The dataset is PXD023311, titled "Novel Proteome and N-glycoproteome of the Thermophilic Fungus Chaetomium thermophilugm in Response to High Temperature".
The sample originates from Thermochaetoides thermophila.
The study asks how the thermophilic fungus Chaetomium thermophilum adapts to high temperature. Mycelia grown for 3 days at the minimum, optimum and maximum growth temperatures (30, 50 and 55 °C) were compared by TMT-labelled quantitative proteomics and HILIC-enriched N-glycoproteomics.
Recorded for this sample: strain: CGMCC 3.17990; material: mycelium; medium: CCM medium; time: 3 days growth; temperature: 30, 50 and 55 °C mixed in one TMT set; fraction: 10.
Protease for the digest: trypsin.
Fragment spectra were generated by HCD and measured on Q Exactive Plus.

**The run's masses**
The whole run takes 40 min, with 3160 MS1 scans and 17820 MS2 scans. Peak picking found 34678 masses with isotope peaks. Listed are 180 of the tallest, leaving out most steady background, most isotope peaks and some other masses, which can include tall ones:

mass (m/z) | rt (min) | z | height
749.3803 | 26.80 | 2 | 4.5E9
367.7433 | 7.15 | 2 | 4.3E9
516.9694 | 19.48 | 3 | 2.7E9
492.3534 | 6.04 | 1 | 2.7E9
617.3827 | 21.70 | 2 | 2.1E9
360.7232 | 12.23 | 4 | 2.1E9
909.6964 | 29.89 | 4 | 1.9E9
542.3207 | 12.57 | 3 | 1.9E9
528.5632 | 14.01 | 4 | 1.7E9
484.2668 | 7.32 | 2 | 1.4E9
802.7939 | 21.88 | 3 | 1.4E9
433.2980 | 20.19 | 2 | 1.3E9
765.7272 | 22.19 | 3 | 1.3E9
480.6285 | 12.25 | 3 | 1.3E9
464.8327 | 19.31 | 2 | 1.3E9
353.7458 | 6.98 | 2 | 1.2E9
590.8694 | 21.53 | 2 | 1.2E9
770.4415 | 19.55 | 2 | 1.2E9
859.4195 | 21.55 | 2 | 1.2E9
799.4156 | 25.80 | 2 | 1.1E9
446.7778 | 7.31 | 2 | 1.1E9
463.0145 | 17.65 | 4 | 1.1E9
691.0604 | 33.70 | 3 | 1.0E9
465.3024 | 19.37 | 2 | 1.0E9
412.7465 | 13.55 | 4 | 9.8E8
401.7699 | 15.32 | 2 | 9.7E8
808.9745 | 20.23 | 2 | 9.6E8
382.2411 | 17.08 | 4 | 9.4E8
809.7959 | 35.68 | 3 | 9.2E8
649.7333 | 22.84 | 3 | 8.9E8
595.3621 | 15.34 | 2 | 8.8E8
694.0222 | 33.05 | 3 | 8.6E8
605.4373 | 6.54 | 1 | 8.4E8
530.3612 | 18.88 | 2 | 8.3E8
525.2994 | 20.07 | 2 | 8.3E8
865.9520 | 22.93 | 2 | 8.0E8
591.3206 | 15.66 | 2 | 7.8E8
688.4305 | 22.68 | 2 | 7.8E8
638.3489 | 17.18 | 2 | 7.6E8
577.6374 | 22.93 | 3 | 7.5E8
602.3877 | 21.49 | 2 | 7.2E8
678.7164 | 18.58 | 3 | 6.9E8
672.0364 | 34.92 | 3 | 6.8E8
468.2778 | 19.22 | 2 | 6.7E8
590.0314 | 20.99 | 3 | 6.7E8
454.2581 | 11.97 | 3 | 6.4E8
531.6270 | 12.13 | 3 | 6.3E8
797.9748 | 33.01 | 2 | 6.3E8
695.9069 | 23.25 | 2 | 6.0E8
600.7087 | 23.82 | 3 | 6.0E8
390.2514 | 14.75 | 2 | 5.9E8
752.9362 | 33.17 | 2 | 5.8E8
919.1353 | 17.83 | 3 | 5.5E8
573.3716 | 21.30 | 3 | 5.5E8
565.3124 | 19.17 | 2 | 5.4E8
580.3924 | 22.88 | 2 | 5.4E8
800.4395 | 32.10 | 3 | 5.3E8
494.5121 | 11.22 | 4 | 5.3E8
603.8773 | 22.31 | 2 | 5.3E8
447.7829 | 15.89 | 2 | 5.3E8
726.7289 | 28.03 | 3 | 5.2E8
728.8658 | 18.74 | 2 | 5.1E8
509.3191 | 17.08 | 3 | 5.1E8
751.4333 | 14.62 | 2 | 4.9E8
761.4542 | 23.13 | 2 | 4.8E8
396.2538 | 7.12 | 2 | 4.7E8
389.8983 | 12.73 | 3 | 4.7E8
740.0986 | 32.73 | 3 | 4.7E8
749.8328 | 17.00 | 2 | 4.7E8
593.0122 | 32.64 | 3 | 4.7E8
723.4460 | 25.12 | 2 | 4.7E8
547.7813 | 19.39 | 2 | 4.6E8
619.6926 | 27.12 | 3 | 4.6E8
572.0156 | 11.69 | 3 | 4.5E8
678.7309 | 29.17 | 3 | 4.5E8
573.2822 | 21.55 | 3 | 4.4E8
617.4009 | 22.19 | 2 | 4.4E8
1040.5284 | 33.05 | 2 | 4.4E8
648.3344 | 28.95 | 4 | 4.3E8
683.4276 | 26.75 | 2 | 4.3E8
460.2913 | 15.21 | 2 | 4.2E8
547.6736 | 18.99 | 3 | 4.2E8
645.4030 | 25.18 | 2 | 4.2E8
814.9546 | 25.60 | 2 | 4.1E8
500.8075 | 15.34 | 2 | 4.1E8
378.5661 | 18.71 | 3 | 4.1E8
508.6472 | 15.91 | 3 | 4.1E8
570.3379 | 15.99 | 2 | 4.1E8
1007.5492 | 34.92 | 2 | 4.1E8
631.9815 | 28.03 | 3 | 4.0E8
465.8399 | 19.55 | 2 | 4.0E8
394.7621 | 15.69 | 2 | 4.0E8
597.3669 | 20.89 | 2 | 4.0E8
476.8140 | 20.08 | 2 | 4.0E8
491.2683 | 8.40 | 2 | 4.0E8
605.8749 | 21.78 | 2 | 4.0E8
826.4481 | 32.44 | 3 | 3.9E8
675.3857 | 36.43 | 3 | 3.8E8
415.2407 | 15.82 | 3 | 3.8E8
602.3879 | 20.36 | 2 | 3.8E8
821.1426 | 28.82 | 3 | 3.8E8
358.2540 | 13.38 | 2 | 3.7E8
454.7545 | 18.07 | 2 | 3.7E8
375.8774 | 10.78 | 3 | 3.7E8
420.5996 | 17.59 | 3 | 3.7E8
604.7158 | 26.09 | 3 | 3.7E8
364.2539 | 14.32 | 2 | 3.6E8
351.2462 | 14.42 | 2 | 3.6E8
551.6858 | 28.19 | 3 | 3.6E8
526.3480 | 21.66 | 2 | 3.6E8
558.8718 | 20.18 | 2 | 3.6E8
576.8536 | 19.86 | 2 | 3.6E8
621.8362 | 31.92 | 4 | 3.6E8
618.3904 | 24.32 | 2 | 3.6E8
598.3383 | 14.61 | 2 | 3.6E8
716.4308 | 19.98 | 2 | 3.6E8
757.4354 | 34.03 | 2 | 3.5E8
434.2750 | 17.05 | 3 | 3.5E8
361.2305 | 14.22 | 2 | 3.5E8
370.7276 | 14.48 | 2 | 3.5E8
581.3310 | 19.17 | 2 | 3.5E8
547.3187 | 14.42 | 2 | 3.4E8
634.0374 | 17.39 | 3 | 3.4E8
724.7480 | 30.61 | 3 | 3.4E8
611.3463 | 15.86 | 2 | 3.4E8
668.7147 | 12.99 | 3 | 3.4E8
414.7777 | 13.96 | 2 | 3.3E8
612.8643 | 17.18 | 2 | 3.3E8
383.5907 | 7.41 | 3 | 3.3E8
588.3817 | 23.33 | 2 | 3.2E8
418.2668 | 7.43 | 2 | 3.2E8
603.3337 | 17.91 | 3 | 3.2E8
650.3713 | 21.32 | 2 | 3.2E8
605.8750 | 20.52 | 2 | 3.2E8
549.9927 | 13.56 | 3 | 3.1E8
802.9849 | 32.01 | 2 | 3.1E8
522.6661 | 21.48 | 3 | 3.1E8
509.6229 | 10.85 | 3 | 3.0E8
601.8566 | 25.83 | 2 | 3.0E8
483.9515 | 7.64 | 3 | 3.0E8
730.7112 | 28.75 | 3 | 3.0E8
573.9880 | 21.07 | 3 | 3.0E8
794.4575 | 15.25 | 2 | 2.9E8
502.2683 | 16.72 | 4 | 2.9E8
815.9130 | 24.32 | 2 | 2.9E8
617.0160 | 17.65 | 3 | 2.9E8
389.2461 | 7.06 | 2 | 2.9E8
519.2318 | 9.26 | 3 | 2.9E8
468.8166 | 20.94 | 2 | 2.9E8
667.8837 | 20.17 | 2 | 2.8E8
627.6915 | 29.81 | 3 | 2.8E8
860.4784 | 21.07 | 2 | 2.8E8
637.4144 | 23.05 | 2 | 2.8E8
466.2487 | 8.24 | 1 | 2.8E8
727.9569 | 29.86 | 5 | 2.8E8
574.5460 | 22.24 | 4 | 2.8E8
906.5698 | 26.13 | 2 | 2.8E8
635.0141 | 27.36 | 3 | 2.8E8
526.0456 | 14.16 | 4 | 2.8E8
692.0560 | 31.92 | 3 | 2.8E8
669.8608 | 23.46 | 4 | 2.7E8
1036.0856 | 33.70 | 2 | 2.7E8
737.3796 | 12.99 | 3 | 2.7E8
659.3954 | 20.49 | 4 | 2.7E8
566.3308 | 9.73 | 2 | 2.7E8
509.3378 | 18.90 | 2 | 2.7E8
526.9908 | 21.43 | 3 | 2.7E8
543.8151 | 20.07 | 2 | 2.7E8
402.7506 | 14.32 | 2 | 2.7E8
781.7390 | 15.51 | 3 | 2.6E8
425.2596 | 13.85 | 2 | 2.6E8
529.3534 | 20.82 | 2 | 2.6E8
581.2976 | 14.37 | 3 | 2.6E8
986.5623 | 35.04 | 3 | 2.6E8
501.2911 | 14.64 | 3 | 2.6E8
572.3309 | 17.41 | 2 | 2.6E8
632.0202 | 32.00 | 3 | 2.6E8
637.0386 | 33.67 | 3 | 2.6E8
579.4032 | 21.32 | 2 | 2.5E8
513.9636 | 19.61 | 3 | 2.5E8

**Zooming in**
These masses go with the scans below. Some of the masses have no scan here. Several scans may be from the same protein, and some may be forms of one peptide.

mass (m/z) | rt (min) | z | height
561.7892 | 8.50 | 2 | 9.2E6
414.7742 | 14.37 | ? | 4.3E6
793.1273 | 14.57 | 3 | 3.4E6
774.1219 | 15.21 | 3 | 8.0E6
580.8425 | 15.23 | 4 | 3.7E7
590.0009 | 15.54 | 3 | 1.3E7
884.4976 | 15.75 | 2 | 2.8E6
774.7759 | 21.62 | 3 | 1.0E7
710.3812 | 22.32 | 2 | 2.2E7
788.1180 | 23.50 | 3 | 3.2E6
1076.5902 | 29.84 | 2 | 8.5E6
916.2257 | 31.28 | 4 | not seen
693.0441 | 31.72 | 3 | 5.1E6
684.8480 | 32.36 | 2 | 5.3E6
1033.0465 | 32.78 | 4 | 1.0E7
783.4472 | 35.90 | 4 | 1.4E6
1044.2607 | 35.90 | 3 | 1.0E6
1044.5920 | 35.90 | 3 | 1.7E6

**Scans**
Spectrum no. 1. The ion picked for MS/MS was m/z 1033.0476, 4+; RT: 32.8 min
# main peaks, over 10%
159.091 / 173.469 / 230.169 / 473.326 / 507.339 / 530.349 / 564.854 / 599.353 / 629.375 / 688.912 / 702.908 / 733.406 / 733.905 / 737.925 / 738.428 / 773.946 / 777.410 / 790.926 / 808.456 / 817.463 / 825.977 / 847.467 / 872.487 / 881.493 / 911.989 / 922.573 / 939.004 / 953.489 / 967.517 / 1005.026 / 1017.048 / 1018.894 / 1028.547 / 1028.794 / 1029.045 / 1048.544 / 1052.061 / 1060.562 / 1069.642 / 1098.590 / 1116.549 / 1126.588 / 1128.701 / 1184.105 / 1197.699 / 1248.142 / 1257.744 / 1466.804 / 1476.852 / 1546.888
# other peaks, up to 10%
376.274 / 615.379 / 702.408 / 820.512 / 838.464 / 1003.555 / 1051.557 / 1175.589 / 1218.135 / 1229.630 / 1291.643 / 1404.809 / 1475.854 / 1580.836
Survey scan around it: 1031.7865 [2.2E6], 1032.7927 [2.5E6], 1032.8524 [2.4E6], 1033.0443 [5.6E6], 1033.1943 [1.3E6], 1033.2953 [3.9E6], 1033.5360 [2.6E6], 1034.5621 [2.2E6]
Peak annotations: -
Putative IDs: unidentified

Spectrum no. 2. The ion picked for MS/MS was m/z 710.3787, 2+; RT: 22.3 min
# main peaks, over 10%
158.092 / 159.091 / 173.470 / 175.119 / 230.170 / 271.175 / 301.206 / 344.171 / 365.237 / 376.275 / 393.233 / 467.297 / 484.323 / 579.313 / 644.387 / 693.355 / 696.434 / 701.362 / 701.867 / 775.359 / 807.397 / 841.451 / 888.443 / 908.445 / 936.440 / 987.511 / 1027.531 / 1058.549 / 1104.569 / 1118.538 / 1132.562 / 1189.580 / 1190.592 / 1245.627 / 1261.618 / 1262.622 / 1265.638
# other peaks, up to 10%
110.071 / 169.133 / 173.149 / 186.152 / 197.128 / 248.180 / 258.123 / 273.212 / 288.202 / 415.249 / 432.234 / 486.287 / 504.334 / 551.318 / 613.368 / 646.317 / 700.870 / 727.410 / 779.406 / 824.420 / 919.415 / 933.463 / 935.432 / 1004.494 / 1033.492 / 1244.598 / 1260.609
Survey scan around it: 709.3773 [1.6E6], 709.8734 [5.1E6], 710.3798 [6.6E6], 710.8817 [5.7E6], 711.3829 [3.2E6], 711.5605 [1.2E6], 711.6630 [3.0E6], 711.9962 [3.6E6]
Peak annotations: 175.119 = y1, 288.202 = y2, 484.323 = y4, 613.368 = y5, 727.410 = y6, 841.451 = y7, 1027.531 = y8, 393.233 = b1, 579.313 = b2, 693.355 = b3, 807.397 = b4, 936.440 = b5, 1033.492 = b6, 1132.562 = b7, 158.092 = y1-NH3, 271.175 = y2-NH3, 467.297 = y4-NH3, 824.420 = y7-NH3, 919.415 = b5-NH3, 365.237 = a1, 551.318 = a2, 779.406 = a4, 908.445 = a5, 1104.569 = a7, 701.867 = parent-NH3 2+, 169.133 = internal PV-CO, 197.128 = internal PV, 159.091 = imm(W), 230.170 = intact tag
Putative IDs:
#1 (tmt)-YWNNEPVLR (confidence 0.99)

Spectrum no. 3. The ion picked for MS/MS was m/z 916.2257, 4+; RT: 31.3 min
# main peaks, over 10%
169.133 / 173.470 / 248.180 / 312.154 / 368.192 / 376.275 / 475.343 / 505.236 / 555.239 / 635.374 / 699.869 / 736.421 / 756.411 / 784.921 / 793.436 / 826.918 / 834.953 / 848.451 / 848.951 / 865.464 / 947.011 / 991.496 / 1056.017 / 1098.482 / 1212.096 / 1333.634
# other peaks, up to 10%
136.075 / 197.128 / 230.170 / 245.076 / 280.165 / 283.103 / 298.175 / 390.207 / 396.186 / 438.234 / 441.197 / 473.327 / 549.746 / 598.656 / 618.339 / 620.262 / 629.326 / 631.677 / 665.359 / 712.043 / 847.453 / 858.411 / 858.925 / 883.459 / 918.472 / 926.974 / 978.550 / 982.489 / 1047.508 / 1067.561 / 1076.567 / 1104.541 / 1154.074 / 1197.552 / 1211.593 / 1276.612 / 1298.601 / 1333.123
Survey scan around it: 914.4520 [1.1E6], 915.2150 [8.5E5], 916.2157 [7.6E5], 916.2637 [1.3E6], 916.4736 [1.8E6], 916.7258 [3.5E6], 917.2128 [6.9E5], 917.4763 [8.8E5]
Peak annotations: 390.207 = y3, 505.236 = y4, 620.262 = y5, 1098.482 = y9, 549.746 = y9 2+, 1197.552 = y10, 1298.601 = y11, 618.339 = b7 2+, 699.869 = b8 2+, 756.411 = b9 2+, 784.921 = b10 2+, 848.951 = b11 2+, 947.011 = b13 2+, 1076.567 = b16 2+, 1067.561 = b16-H2O 2+, 280.165 = internal PVT-H2O, 298.175 = internal PVT, 136.075 = imm(Y), 230.170 = intact tag
Putative IDs:
#1 (tmt)-MK(tmt)ETAESYLGQPVTSAVITVPAYFN(deam)DSQR (confidence 0.90)

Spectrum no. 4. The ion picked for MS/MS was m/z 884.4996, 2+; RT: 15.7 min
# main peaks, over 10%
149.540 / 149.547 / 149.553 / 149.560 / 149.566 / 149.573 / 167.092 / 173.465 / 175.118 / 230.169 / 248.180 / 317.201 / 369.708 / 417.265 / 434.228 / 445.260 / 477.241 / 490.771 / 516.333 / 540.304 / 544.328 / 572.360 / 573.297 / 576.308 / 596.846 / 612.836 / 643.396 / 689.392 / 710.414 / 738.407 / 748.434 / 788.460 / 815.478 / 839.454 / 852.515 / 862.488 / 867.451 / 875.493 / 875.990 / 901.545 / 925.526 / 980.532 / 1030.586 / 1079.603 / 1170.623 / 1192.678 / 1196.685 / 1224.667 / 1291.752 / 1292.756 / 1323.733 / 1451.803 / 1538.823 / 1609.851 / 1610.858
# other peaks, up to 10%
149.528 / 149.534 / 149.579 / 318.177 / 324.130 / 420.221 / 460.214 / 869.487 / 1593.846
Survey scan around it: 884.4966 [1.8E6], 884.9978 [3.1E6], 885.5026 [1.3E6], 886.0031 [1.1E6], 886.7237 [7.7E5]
Peak annotations: 175.118 = y1, 420.221 = y4, 477.241 = y5, 576.308 = y6, 689.392 = y7, 788.460 = y8, 901.545 = y9, 1030.586 = y10, 1224.667 = y11, 612.836 = y11 2+, 1323.733 = y12, 1451.803 = y13, 317.201 = b1, 445.260 = b2, 544.328 = b3, 738.407 = b4, 867.451 = b5, 980.532 = b6, 1079.603 = b7, 540.304 = b7 2+, 1192.678 = b8, 596.846 = b8 2+, 1291.752 = b9, 460.214 = y5-NH3, 417.265 = a2, 516.333 = a3, 710.414 = a4, 839.454 = a5, 875.493 = parent-H2O 2+, 875.990 = parent-NH3 2+, 324.130 = internal H(cam)E, 230.169 = intact tag, 1292.756 = b9 isotope
Putative IDs:
#1 (tmt)-SQVH(cam)EIVLVGGSTR (confidence 0.90)

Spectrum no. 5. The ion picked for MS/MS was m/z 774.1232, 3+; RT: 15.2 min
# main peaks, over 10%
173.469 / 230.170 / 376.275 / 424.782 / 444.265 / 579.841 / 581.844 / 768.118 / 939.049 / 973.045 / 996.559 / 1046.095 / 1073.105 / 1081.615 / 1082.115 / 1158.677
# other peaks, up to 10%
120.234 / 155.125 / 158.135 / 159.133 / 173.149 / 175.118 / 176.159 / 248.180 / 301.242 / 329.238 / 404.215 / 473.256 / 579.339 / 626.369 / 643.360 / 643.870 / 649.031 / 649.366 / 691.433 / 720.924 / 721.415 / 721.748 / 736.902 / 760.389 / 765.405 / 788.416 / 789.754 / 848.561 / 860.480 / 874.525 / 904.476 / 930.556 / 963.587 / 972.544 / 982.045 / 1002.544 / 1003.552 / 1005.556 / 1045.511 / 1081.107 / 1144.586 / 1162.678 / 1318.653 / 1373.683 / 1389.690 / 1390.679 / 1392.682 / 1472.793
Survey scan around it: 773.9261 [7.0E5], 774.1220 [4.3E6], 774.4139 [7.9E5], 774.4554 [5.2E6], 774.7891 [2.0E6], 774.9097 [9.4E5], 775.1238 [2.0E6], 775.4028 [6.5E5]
Peak annotations: 376.275 = y1, 848.561 = y3, 424.782 = y3 2+, 963.587 = y4, 1162.678 = y6, 581.844 = y6 2+, 874.525 = y9 2+, 939.049 = y10 2+, 626.369 = y10 3+, 996.559 = y11 2+, 329.238 = b1, 444.265 = b2, 930.556 = b4, 1158.677 = b6, 579.841 = b6 2+, 643.870 = b7 2+, 1472.793 = b9, 736.902 = b9 2+, 973.045 = b11 2+, 301.242 = a1, 768.118 = parent-H2O 3+, 230.170 = intact tag
Putative IDs:
#1 (tmt)-VDEK(tmt)LDQADK(tmt)DK(tmt) (confidence 0.99)

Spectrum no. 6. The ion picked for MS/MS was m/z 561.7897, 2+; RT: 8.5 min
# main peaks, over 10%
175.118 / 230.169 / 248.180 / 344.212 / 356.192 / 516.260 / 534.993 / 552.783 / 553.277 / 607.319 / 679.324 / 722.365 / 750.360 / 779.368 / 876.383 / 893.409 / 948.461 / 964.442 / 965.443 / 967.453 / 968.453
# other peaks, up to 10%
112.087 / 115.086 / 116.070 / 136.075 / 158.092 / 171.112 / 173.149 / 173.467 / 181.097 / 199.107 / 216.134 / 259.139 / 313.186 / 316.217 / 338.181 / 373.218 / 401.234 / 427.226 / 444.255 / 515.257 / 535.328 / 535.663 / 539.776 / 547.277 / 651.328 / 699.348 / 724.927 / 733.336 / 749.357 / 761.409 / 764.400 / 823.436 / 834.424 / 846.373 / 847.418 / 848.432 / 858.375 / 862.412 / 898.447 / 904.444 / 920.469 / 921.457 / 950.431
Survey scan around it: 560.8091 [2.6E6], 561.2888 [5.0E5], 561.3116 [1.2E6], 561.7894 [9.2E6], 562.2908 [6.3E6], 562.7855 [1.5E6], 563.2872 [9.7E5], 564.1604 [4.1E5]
Peak annotations: 175.118 = y1, 373.218 = y3, 444.255 = y4, 607.319 = y5, 779.368 = y7, 344.212 = b1, 401.234 = b2, 516.260 = b3, 679.324 = b4, 750.360 = b5, 847.418 = b6, 948.461 = b7, 158.092 = y1-NH3, 259.139 = y2-NH3, 356.192 = y3-NH3, 427.226 = y4-NH3, 733.336 = b5-NH3, 316.217 = a1, 651.328 = a4, 722.365 = a5, 920.469 = a7, 552.783 = parent-H2O 2+, 553.277 = parent-NH3 2+, 171.112 = internal PT-CO, 181.097 = internal PT-H2O, 199.107 = internal PT, 112.087 = imm(R-NH3), 136.075 = imm(Y), 230.169 = intact tag
Putative IDs:
#1 (tmt)-NGDYAPTR (confidence 0.99)

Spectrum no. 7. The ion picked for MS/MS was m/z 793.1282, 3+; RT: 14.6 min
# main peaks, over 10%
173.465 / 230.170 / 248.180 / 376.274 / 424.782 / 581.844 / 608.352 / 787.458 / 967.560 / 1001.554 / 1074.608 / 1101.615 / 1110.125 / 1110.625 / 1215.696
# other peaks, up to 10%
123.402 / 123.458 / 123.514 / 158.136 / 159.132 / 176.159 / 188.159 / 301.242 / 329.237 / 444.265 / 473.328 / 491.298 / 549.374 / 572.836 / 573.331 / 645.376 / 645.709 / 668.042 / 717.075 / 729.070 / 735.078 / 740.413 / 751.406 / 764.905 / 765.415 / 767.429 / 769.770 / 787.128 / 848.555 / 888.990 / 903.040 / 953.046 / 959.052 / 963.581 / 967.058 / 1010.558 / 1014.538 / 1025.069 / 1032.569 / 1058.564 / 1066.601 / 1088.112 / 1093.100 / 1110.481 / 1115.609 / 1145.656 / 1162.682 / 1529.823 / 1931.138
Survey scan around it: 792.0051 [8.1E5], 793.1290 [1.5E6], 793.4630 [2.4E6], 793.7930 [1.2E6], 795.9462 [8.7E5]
Relative to scan 5, the neutral mass is about 57.02 Da heavier. Recurring here: that scan's b1, b2, y1, y3, y3 2+, y4, y6 and y6 2+. Moved by the same mass, divided by the ion's charge: scan 5's b6 to 1215.696, b6 2+ to 608.352, b9 to 1529.823, b9 2+ to 765.415, b11 2+ to 1001.554.
Peak annotations: 376.274 = y1, 491.298 = y2, 848.555 = y3, 424.782 = y3 2+, 963.581 = y4, 1162.682 = y6, 581.844 = y6 2+, 903.040 = y9 2+, 967.560 = y10 2+, 645.376 = y10 3+, 1025.069 = y11 2+, 329.237 = b1, 444.265 = b2, 1215.696 = b6, 608.352 = b6 2+, 1529.823 = b9, 765.415 = b9 2+, 1001.554 = b11 2+, 1145.656 = y6-NH3, 572.836 = y6-H2O 2+, 573.331 = y6-NH3 2+, 959.052 = y10-NH3 2+, 301.242 = a1, 787.128 = parent-H2O 3+, 787.458 = parent-NH3 3+, 230.170 = intact tag, 645.709 = y10 3+ isotope
Putative IDs:
#1 (tmt)-VDEK(tmt)LD(cam)QADK(tmt)DK(tmt) (confidence 0.60)
#2 (tmt)-VDE(cam)K(tmt)LDQADK(tmt)DK(tmt) (confidence 0.10)
Too few site-determining ions to place the modification firmly.

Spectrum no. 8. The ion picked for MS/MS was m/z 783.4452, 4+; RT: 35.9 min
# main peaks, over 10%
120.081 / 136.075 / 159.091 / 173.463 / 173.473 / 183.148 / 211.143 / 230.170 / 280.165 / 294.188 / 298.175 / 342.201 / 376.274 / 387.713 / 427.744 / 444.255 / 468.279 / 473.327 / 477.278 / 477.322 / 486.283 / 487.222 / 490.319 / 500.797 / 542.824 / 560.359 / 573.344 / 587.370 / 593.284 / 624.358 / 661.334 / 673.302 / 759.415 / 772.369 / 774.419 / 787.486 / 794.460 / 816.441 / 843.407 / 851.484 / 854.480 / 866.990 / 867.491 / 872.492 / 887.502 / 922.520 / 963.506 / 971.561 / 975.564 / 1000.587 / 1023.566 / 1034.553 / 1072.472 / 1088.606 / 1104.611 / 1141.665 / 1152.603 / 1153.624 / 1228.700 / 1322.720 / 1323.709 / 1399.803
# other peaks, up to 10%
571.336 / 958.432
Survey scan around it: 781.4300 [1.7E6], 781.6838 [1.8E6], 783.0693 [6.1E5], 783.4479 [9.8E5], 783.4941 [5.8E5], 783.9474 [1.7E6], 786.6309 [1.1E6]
Peak annotations: 376.274 = y1, 477.322 = y2, 624.358 = y3, 794.460 = y5, 851.484 = y6, 922.520 = y7, 1023.566 = y8, 1152.603 = y9, 1322.720 = y11, 866.990 = y15 2+, 661.334 = b4, 774.419 = b5, 887.502 = b6, 1000.587 = b7, 1228.700 = b9, 560.359 = y3-CH4SO, 787.486 = y6-CH4SO, 1088.606 = y9-CH4SO, 280.165 = internal PLS-H2O, 298.175 = internal PLS, 342.201 = internal LLD, 468.279 = internal PLSLG, 230.170 = intact tag, 867.491 = y15 2+ isotope
Putative IDs:
#1 (tmt)-STNEILLLDVAPLSLGIETAGGIM(ox)TK(tmt) (confidence 0.99)

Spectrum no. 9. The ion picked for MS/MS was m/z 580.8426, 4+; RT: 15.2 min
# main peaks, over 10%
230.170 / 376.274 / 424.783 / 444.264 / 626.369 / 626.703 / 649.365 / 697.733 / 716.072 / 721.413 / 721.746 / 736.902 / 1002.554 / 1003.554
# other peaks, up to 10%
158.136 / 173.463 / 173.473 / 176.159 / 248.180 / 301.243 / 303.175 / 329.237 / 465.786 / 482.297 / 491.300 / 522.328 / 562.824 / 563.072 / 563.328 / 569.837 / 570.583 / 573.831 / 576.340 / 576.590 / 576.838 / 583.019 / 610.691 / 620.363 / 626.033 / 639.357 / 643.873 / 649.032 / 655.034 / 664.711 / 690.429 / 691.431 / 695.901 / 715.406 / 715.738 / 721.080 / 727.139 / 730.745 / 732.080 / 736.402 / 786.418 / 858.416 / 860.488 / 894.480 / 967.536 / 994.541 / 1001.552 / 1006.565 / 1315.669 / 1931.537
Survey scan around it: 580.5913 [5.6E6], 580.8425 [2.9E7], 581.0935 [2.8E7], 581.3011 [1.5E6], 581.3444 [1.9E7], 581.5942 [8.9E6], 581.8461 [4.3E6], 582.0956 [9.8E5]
The same neutral mass as scan 5, in a different charge state and at about the same time. Recurring here: that scan's b1, b2, b7 2+, b9 2+, y1, y3 2+ and y10 3+.
Peak annotations: 376.274 = y1, 491.300 = y2, 424.783 = y3 2+, 482.297 = y4 2+, 639.357 = y7 2+, 695.901 = y8 2+, 626.369 = y10 3+, 664.711 = y11 3+, 329.237 = b1, 444.264 = b2, 465.786 = b4 2+, 522.328 = b5 2+, 643.873 = b7 2+, 736.902 = b9 2+, 610.691 = b10 3+, 649.032 = b11 3+, 301.243 = a1, 576.340 = parent-H2O 4+, 576.590 = parent-NH3 4+, 230.170 = intact tag, 576.838 = parent-NH3 4+ isotope, 626.703 = y10 3+ isotope, 649.365 = b11 3+ isotope
Putative IDs:
#1 (tmt)-VDEK(tmt)LDQADK(tmt)DK(tmt) (confidence 0.99)

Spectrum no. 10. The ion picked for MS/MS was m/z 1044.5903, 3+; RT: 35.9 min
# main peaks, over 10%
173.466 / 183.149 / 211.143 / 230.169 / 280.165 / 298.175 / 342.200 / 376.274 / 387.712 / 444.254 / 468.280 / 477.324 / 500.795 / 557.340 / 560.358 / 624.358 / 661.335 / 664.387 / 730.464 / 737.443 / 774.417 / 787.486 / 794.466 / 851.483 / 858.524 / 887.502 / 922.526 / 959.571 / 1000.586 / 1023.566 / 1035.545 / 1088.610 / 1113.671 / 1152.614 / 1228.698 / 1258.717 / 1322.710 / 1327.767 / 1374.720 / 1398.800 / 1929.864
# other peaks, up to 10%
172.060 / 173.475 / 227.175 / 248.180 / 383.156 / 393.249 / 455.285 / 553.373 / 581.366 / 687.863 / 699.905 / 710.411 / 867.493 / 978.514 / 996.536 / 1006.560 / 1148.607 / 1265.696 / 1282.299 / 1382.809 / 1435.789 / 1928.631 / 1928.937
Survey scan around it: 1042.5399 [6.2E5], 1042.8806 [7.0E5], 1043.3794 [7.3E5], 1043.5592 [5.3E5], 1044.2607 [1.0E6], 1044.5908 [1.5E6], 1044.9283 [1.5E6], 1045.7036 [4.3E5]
Peak annotations: 376.274 = y1, 477.324 = y2, 624.358 = y3, 737.443 = y4, 794.466 = y5, 851.483 = y6, 922.526 = y7, 1023.566 = y8, 1152.614 = y9, 1265.696 = y10, 1322.710 = y11, 1435.789 = y12, 661.335 = b4, 774.417 = b5, 887.502 = b6, 1000.586 = b7, 1113.671 = b8, 1228.698 = b9, 1327.767 = b10, 1398.800 = b11, 560.358 = y3-CH4SO, 730.464 = y5-CH4SO, 787.486 = y6-CH4SO, 858.524 = y7-CH4SO, 959.571 = y8-CH4SO, 1088.610 = y9-CH4SO, 1258.717 = y11-CH4SO, 183.149 = internal PL-CO, 211.143 = internal PL, 227.175 = internal IL, 280.165 = internal PLS-H2O, 298.175 = internal PLS, 342.200 = internal LLD, 455.285 = internal LLLD, 468.280 = internal PLSLG, 581.366 = internal PLSLGI, 230.169 = intact tag
Putative IDs:
#1 (tmt)-STNEILLLDVAPLSLGIETAGGIM(ox)TK(tmt) at M+1 (confidence 0.99)

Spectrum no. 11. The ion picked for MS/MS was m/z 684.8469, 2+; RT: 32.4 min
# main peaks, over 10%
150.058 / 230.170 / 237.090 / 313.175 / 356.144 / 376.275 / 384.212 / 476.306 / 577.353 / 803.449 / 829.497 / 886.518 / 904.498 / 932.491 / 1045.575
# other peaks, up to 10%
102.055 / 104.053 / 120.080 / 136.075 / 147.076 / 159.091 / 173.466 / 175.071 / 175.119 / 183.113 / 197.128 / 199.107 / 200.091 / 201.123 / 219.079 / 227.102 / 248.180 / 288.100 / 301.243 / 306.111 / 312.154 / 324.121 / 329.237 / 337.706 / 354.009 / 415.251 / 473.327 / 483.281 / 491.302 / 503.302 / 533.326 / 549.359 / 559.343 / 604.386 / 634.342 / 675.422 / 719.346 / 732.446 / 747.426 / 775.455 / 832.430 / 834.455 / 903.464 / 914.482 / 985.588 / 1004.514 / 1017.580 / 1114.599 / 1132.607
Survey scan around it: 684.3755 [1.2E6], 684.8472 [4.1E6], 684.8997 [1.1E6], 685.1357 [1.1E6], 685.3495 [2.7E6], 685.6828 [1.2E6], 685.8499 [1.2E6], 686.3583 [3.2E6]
Peak annotations: 150.058 = y1, 237.090 = y2, 324.121 = y3, 329.237 = b1, 476.306 = b2, 577.353 = b3, 803.449 = b5, 932.491 = b6, 1045.575 = b7, 1132.607 = b8, 219.079 = y2-H2O, 306.111 = y3-H2O, 559.343 = b3-H2O, 914.482 = b6-H2O, 1114.599 = b8-H2O, 301.243 = a1, 549.359 = a3, 775.455 = a5, 904.498 = a6, 1017.580 = a7, 147.076 = internal SS-CO, 175.071 = internal SS, 183.113 = internal IS-H2O, 199.107 = internal TP, 201.123 = internal IS, 227.102 = internal PE, 356.144 = internal PEE, 102.055 = imm(E), 104.053 = imm(M), 120.080 = imm(F), 230.170 = intact tag
Putative IDs:
#1 (tmt)-VFTPEEISSM (confidence 0.99)

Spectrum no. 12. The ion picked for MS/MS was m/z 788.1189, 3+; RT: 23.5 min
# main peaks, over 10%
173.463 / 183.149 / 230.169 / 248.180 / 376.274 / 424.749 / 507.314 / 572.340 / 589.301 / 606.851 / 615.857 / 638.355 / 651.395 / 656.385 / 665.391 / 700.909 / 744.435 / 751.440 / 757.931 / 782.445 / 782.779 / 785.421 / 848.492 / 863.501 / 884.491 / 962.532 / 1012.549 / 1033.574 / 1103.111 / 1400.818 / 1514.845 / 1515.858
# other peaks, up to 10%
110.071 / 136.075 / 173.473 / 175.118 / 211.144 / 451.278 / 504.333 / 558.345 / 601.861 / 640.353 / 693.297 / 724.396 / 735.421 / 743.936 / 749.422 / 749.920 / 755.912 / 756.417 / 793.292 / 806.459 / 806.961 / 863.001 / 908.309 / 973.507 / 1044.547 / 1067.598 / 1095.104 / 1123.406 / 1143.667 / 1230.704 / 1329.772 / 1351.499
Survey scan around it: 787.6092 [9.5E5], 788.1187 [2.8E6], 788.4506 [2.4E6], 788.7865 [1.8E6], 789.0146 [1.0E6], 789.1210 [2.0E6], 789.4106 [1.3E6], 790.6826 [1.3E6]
Peak annotations: 376.274 = y1, 507.314 = y2, 638.355 = y3, 751.440 = y4, 848.492 = y5, 424.749 = y5 2+, 962.532 = y6, 1033.574 = y7, 451.278 = b3 2+, 1143.667 = b5, 572.340 = b5 2+, 1230.704 = b6, 615.857 = b6 2+, 1329.772 = b7, 665.391 = b7 2+, 1400.818 = b8, 700.909 = b8 2+, 1514.845 = b9, 757.931 = b9 2+, 806.459 = b10 2+, 863.001 = b11 2+, 606.851 = b6-H2O 2+, 656.385 = b7-H2O 2+, 749.422 = b9-NH3 2+, 782.445 = parent-NH3 3+, 183.149 = internal PI-CO, 211.144 = internal PI, 230.169 = intact tag, 749.920 = b9-NH3 2+ isotope, 782.779 = parent-NH3 3+ isotope, 806.961 = b10 2+ isotope, 863.501 = b11 2+ isotope, 1515.858 = b9 isotope
Putative IDs:
#1 (tmt)-QK(tmt)E(cam)LESVANPIMMK(tmt) (confidence 0.70)

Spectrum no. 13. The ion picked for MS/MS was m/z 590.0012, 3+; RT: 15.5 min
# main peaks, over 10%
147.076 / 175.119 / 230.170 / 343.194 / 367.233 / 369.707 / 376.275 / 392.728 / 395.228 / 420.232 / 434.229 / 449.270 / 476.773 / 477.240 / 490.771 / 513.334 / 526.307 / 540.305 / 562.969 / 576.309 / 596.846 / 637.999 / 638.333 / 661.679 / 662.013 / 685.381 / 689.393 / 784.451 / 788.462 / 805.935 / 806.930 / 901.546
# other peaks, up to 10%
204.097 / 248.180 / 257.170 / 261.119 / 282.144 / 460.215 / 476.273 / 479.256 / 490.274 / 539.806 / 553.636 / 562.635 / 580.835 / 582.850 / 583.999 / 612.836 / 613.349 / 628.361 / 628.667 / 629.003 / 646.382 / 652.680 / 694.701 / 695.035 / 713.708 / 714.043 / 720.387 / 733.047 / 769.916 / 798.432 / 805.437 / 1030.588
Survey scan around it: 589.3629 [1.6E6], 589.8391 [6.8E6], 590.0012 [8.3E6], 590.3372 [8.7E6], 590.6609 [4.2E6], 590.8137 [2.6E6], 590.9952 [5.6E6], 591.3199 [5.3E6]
The same neutral mass as scan 4, in a different charge state and at about the same time. Shared peaks include scan 4's y1, y5, y6, y7, y8, y9, y10 and y11 2+.
Peak annotations: 175.119 = y1, 477.240 = y5, 576.309 = y6, 689.393 = y7, 788.462 = y8, 901.546 = y9, 1030.588 = y10, 612.836 = y11 2+, 369.707 = b4 2+, 434.229 = b5 2+, 490.771 = b6 2+, 540.305 = b7 2+, 596.846 = b8 2+, 646.382 = b9 2+, 460.215 = y5-NH3, 583.999 = parent-H2O 3+, 230.170 = intact tag
Putative IDs:
#1 (tmt)-SQVH(cam)EIVLVGGSTR (confidence 0.90)

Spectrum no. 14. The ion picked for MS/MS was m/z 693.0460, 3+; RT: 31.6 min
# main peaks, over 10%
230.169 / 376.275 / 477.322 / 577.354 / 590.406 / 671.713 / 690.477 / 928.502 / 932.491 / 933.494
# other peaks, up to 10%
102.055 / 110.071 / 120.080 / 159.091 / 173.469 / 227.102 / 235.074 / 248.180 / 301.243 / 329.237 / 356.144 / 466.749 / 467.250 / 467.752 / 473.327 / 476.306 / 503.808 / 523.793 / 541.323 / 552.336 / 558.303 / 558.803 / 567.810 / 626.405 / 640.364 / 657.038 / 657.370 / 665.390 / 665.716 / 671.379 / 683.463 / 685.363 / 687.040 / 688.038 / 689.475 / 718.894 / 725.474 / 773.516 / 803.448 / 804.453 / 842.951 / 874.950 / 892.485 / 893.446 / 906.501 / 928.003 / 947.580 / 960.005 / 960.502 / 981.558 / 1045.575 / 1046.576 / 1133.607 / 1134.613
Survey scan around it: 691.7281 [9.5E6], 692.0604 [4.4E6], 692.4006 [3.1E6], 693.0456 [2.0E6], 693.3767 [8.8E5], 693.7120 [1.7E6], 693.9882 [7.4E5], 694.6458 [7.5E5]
Peak annotations: -
Putative IDs: unassigned

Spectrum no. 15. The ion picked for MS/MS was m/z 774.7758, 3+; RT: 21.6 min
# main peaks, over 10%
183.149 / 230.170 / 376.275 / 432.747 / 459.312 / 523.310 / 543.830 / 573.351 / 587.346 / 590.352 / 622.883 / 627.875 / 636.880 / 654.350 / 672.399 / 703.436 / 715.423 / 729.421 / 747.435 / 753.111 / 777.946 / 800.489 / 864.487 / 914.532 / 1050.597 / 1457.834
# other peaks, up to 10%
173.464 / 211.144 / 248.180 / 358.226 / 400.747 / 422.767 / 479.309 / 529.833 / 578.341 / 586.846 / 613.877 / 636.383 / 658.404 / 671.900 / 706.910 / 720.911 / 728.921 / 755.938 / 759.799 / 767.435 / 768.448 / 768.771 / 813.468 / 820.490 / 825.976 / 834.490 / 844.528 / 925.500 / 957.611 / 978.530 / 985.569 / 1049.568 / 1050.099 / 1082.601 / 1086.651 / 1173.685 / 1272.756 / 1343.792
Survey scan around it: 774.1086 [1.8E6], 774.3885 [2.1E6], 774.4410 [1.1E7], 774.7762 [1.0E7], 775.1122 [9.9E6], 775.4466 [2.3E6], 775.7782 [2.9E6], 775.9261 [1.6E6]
Peak annotations: 376.275 = y1, 523.310 = y2, 654.350 = y3, 767.435 = y4, 864.487 = y5, 432.747 = y5 2+, 978.530 = y6, 1049.568 = y7, 358.226 = b1, 844.528 = b3, 422.767 = b3 2+, 957.611 = b4, 479.309 = b4 2+, 1086.651 = b5, 543.830 = b5 2+, 1173.685 = b6, 587.346 = b6 2+, 1272.756 = b7, 636.880 = b7 2+, 1343.792 = b8, 672.399 = b8 2+, 1457.834 = b9, 729.421 = b9 2+, 777.946 = b10 2+, 834.490 = b11 2+, 459.312 = y2-CH4SO, 590.352 = y3-CH4SO, 703.436 = y4-CH4SO, 800.489 = y5-CH4SO, 400.747 = y5-CH4SO 2+, 914.532 = y6-CH4SO, 985.569 = y7-CH4SO, 578.341 = b6-H2O 2+, 627.875 = b7-H2O 2+, 720.911 = b9-NH3 2+, 825.976 = b11-NH3 2+, 753.111 = parent-CH4SO 3+, 768.771 = parent-NH3 3+, 183.149 = internal PI-CO, 211.144 = internal PI, 230.170 = intact tag
Putative IDs:
#1 (tmt)-QK(tmt)ELESVANPIMM(ox)K(tmt) at M+1 (confidence 0.95)

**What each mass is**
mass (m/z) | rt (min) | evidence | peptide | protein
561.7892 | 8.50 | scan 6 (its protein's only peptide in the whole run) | (tmt)-NGDYAPTR | 26S proteasome regulatory subunit-like protein (G0RZK0) (rests on one peptide)
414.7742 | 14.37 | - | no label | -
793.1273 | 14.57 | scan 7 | (tmt)-VDEK(tmt)LD(cam)QADK(tmt)DK(tmt) (uncertain) | Heat shock protein 70-like protein (G0RYP6), if the peptide is right
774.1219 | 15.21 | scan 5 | (tmt)-VDEK(tmt)LDQADK(tmt)DK(tmt) | Heat shock protein 70-like protein (G0RYP6)
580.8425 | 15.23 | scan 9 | (tmt)-VDEK(tmt)LDQADK(tmt)DK(tmt) | Heat shock protein 70-like protein (G0RYP6)
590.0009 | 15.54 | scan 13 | (tmt)-SQVH(cam)EIVLVGGSTR | Heat shock protein 70-like protein (G0RYP6)
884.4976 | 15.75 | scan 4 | (tmt)-SQVH(cam)EIVLVGGSTR | Heat shock protein 70-like protein (G0RYP6)
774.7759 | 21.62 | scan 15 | (tmt)-QK(tmt)ELESVANPIMM(ox)K(tmt) at M+1 | Heat shock protein 70-like protein (G0RYP6)
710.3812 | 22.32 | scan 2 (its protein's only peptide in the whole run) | (tmt)-YWNNEPVLR | Ribosomal protein S8-like protein (G0SBX8) (rests on one peptide)
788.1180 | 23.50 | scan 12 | (tmt)-QK(tmt)E(cam)LESVANPIMMK(tmt) (uncertain) | Heat shock protein 70-like protein (G0RYP6), if the peptide is right
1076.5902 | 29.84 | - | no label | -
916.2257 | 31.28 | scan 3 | (tmt)-MK(tmt)ETAESYLGQPVTSAVITVPAYFN(deam)DSQR | Heat shock protein 70-like protein (G0RYP6)
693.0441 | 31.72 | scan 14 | no label | -
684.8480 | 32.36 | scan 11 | (tmt)-VFTPEEISSM | Heat shock protein 70-like protein (G0RYP6)
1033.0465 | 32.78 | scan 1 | no label | -
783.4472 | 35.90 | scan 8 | (tmt)-STNEILLLDVAPLSLGIETAGGIM(ox)TK(tmt) | Heat shock protein 70-like protein (G0RYP6)
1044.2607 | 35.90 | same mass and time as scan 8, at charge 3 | (tmt)-STNEILLLDVAPLSLGIETAGGIM(ox)TK(tmt) | Heat shock protein 70-like protein (G0RYP6)
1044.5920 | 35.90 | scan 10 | (tmt)-STNEILLLDVAPLSLGIETAGGIM(ox)TK(tmt) at M+1 | Heat shock protein 70-like protein (G0RYP6)

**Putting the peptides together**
- Scans 3, 4, 5, 8, 9, 10, 11, 13 and 15: 6 peptides of Heat shock protein 70-like protein (CTHT_0007430, G0RYP6, Chaetomium thermophilum). These scans cover residues 111-120, 125-153, 327-340, 386-411, 557-568 and 595-608 of its 649 residues. Scans 7 and 12 may belong here too.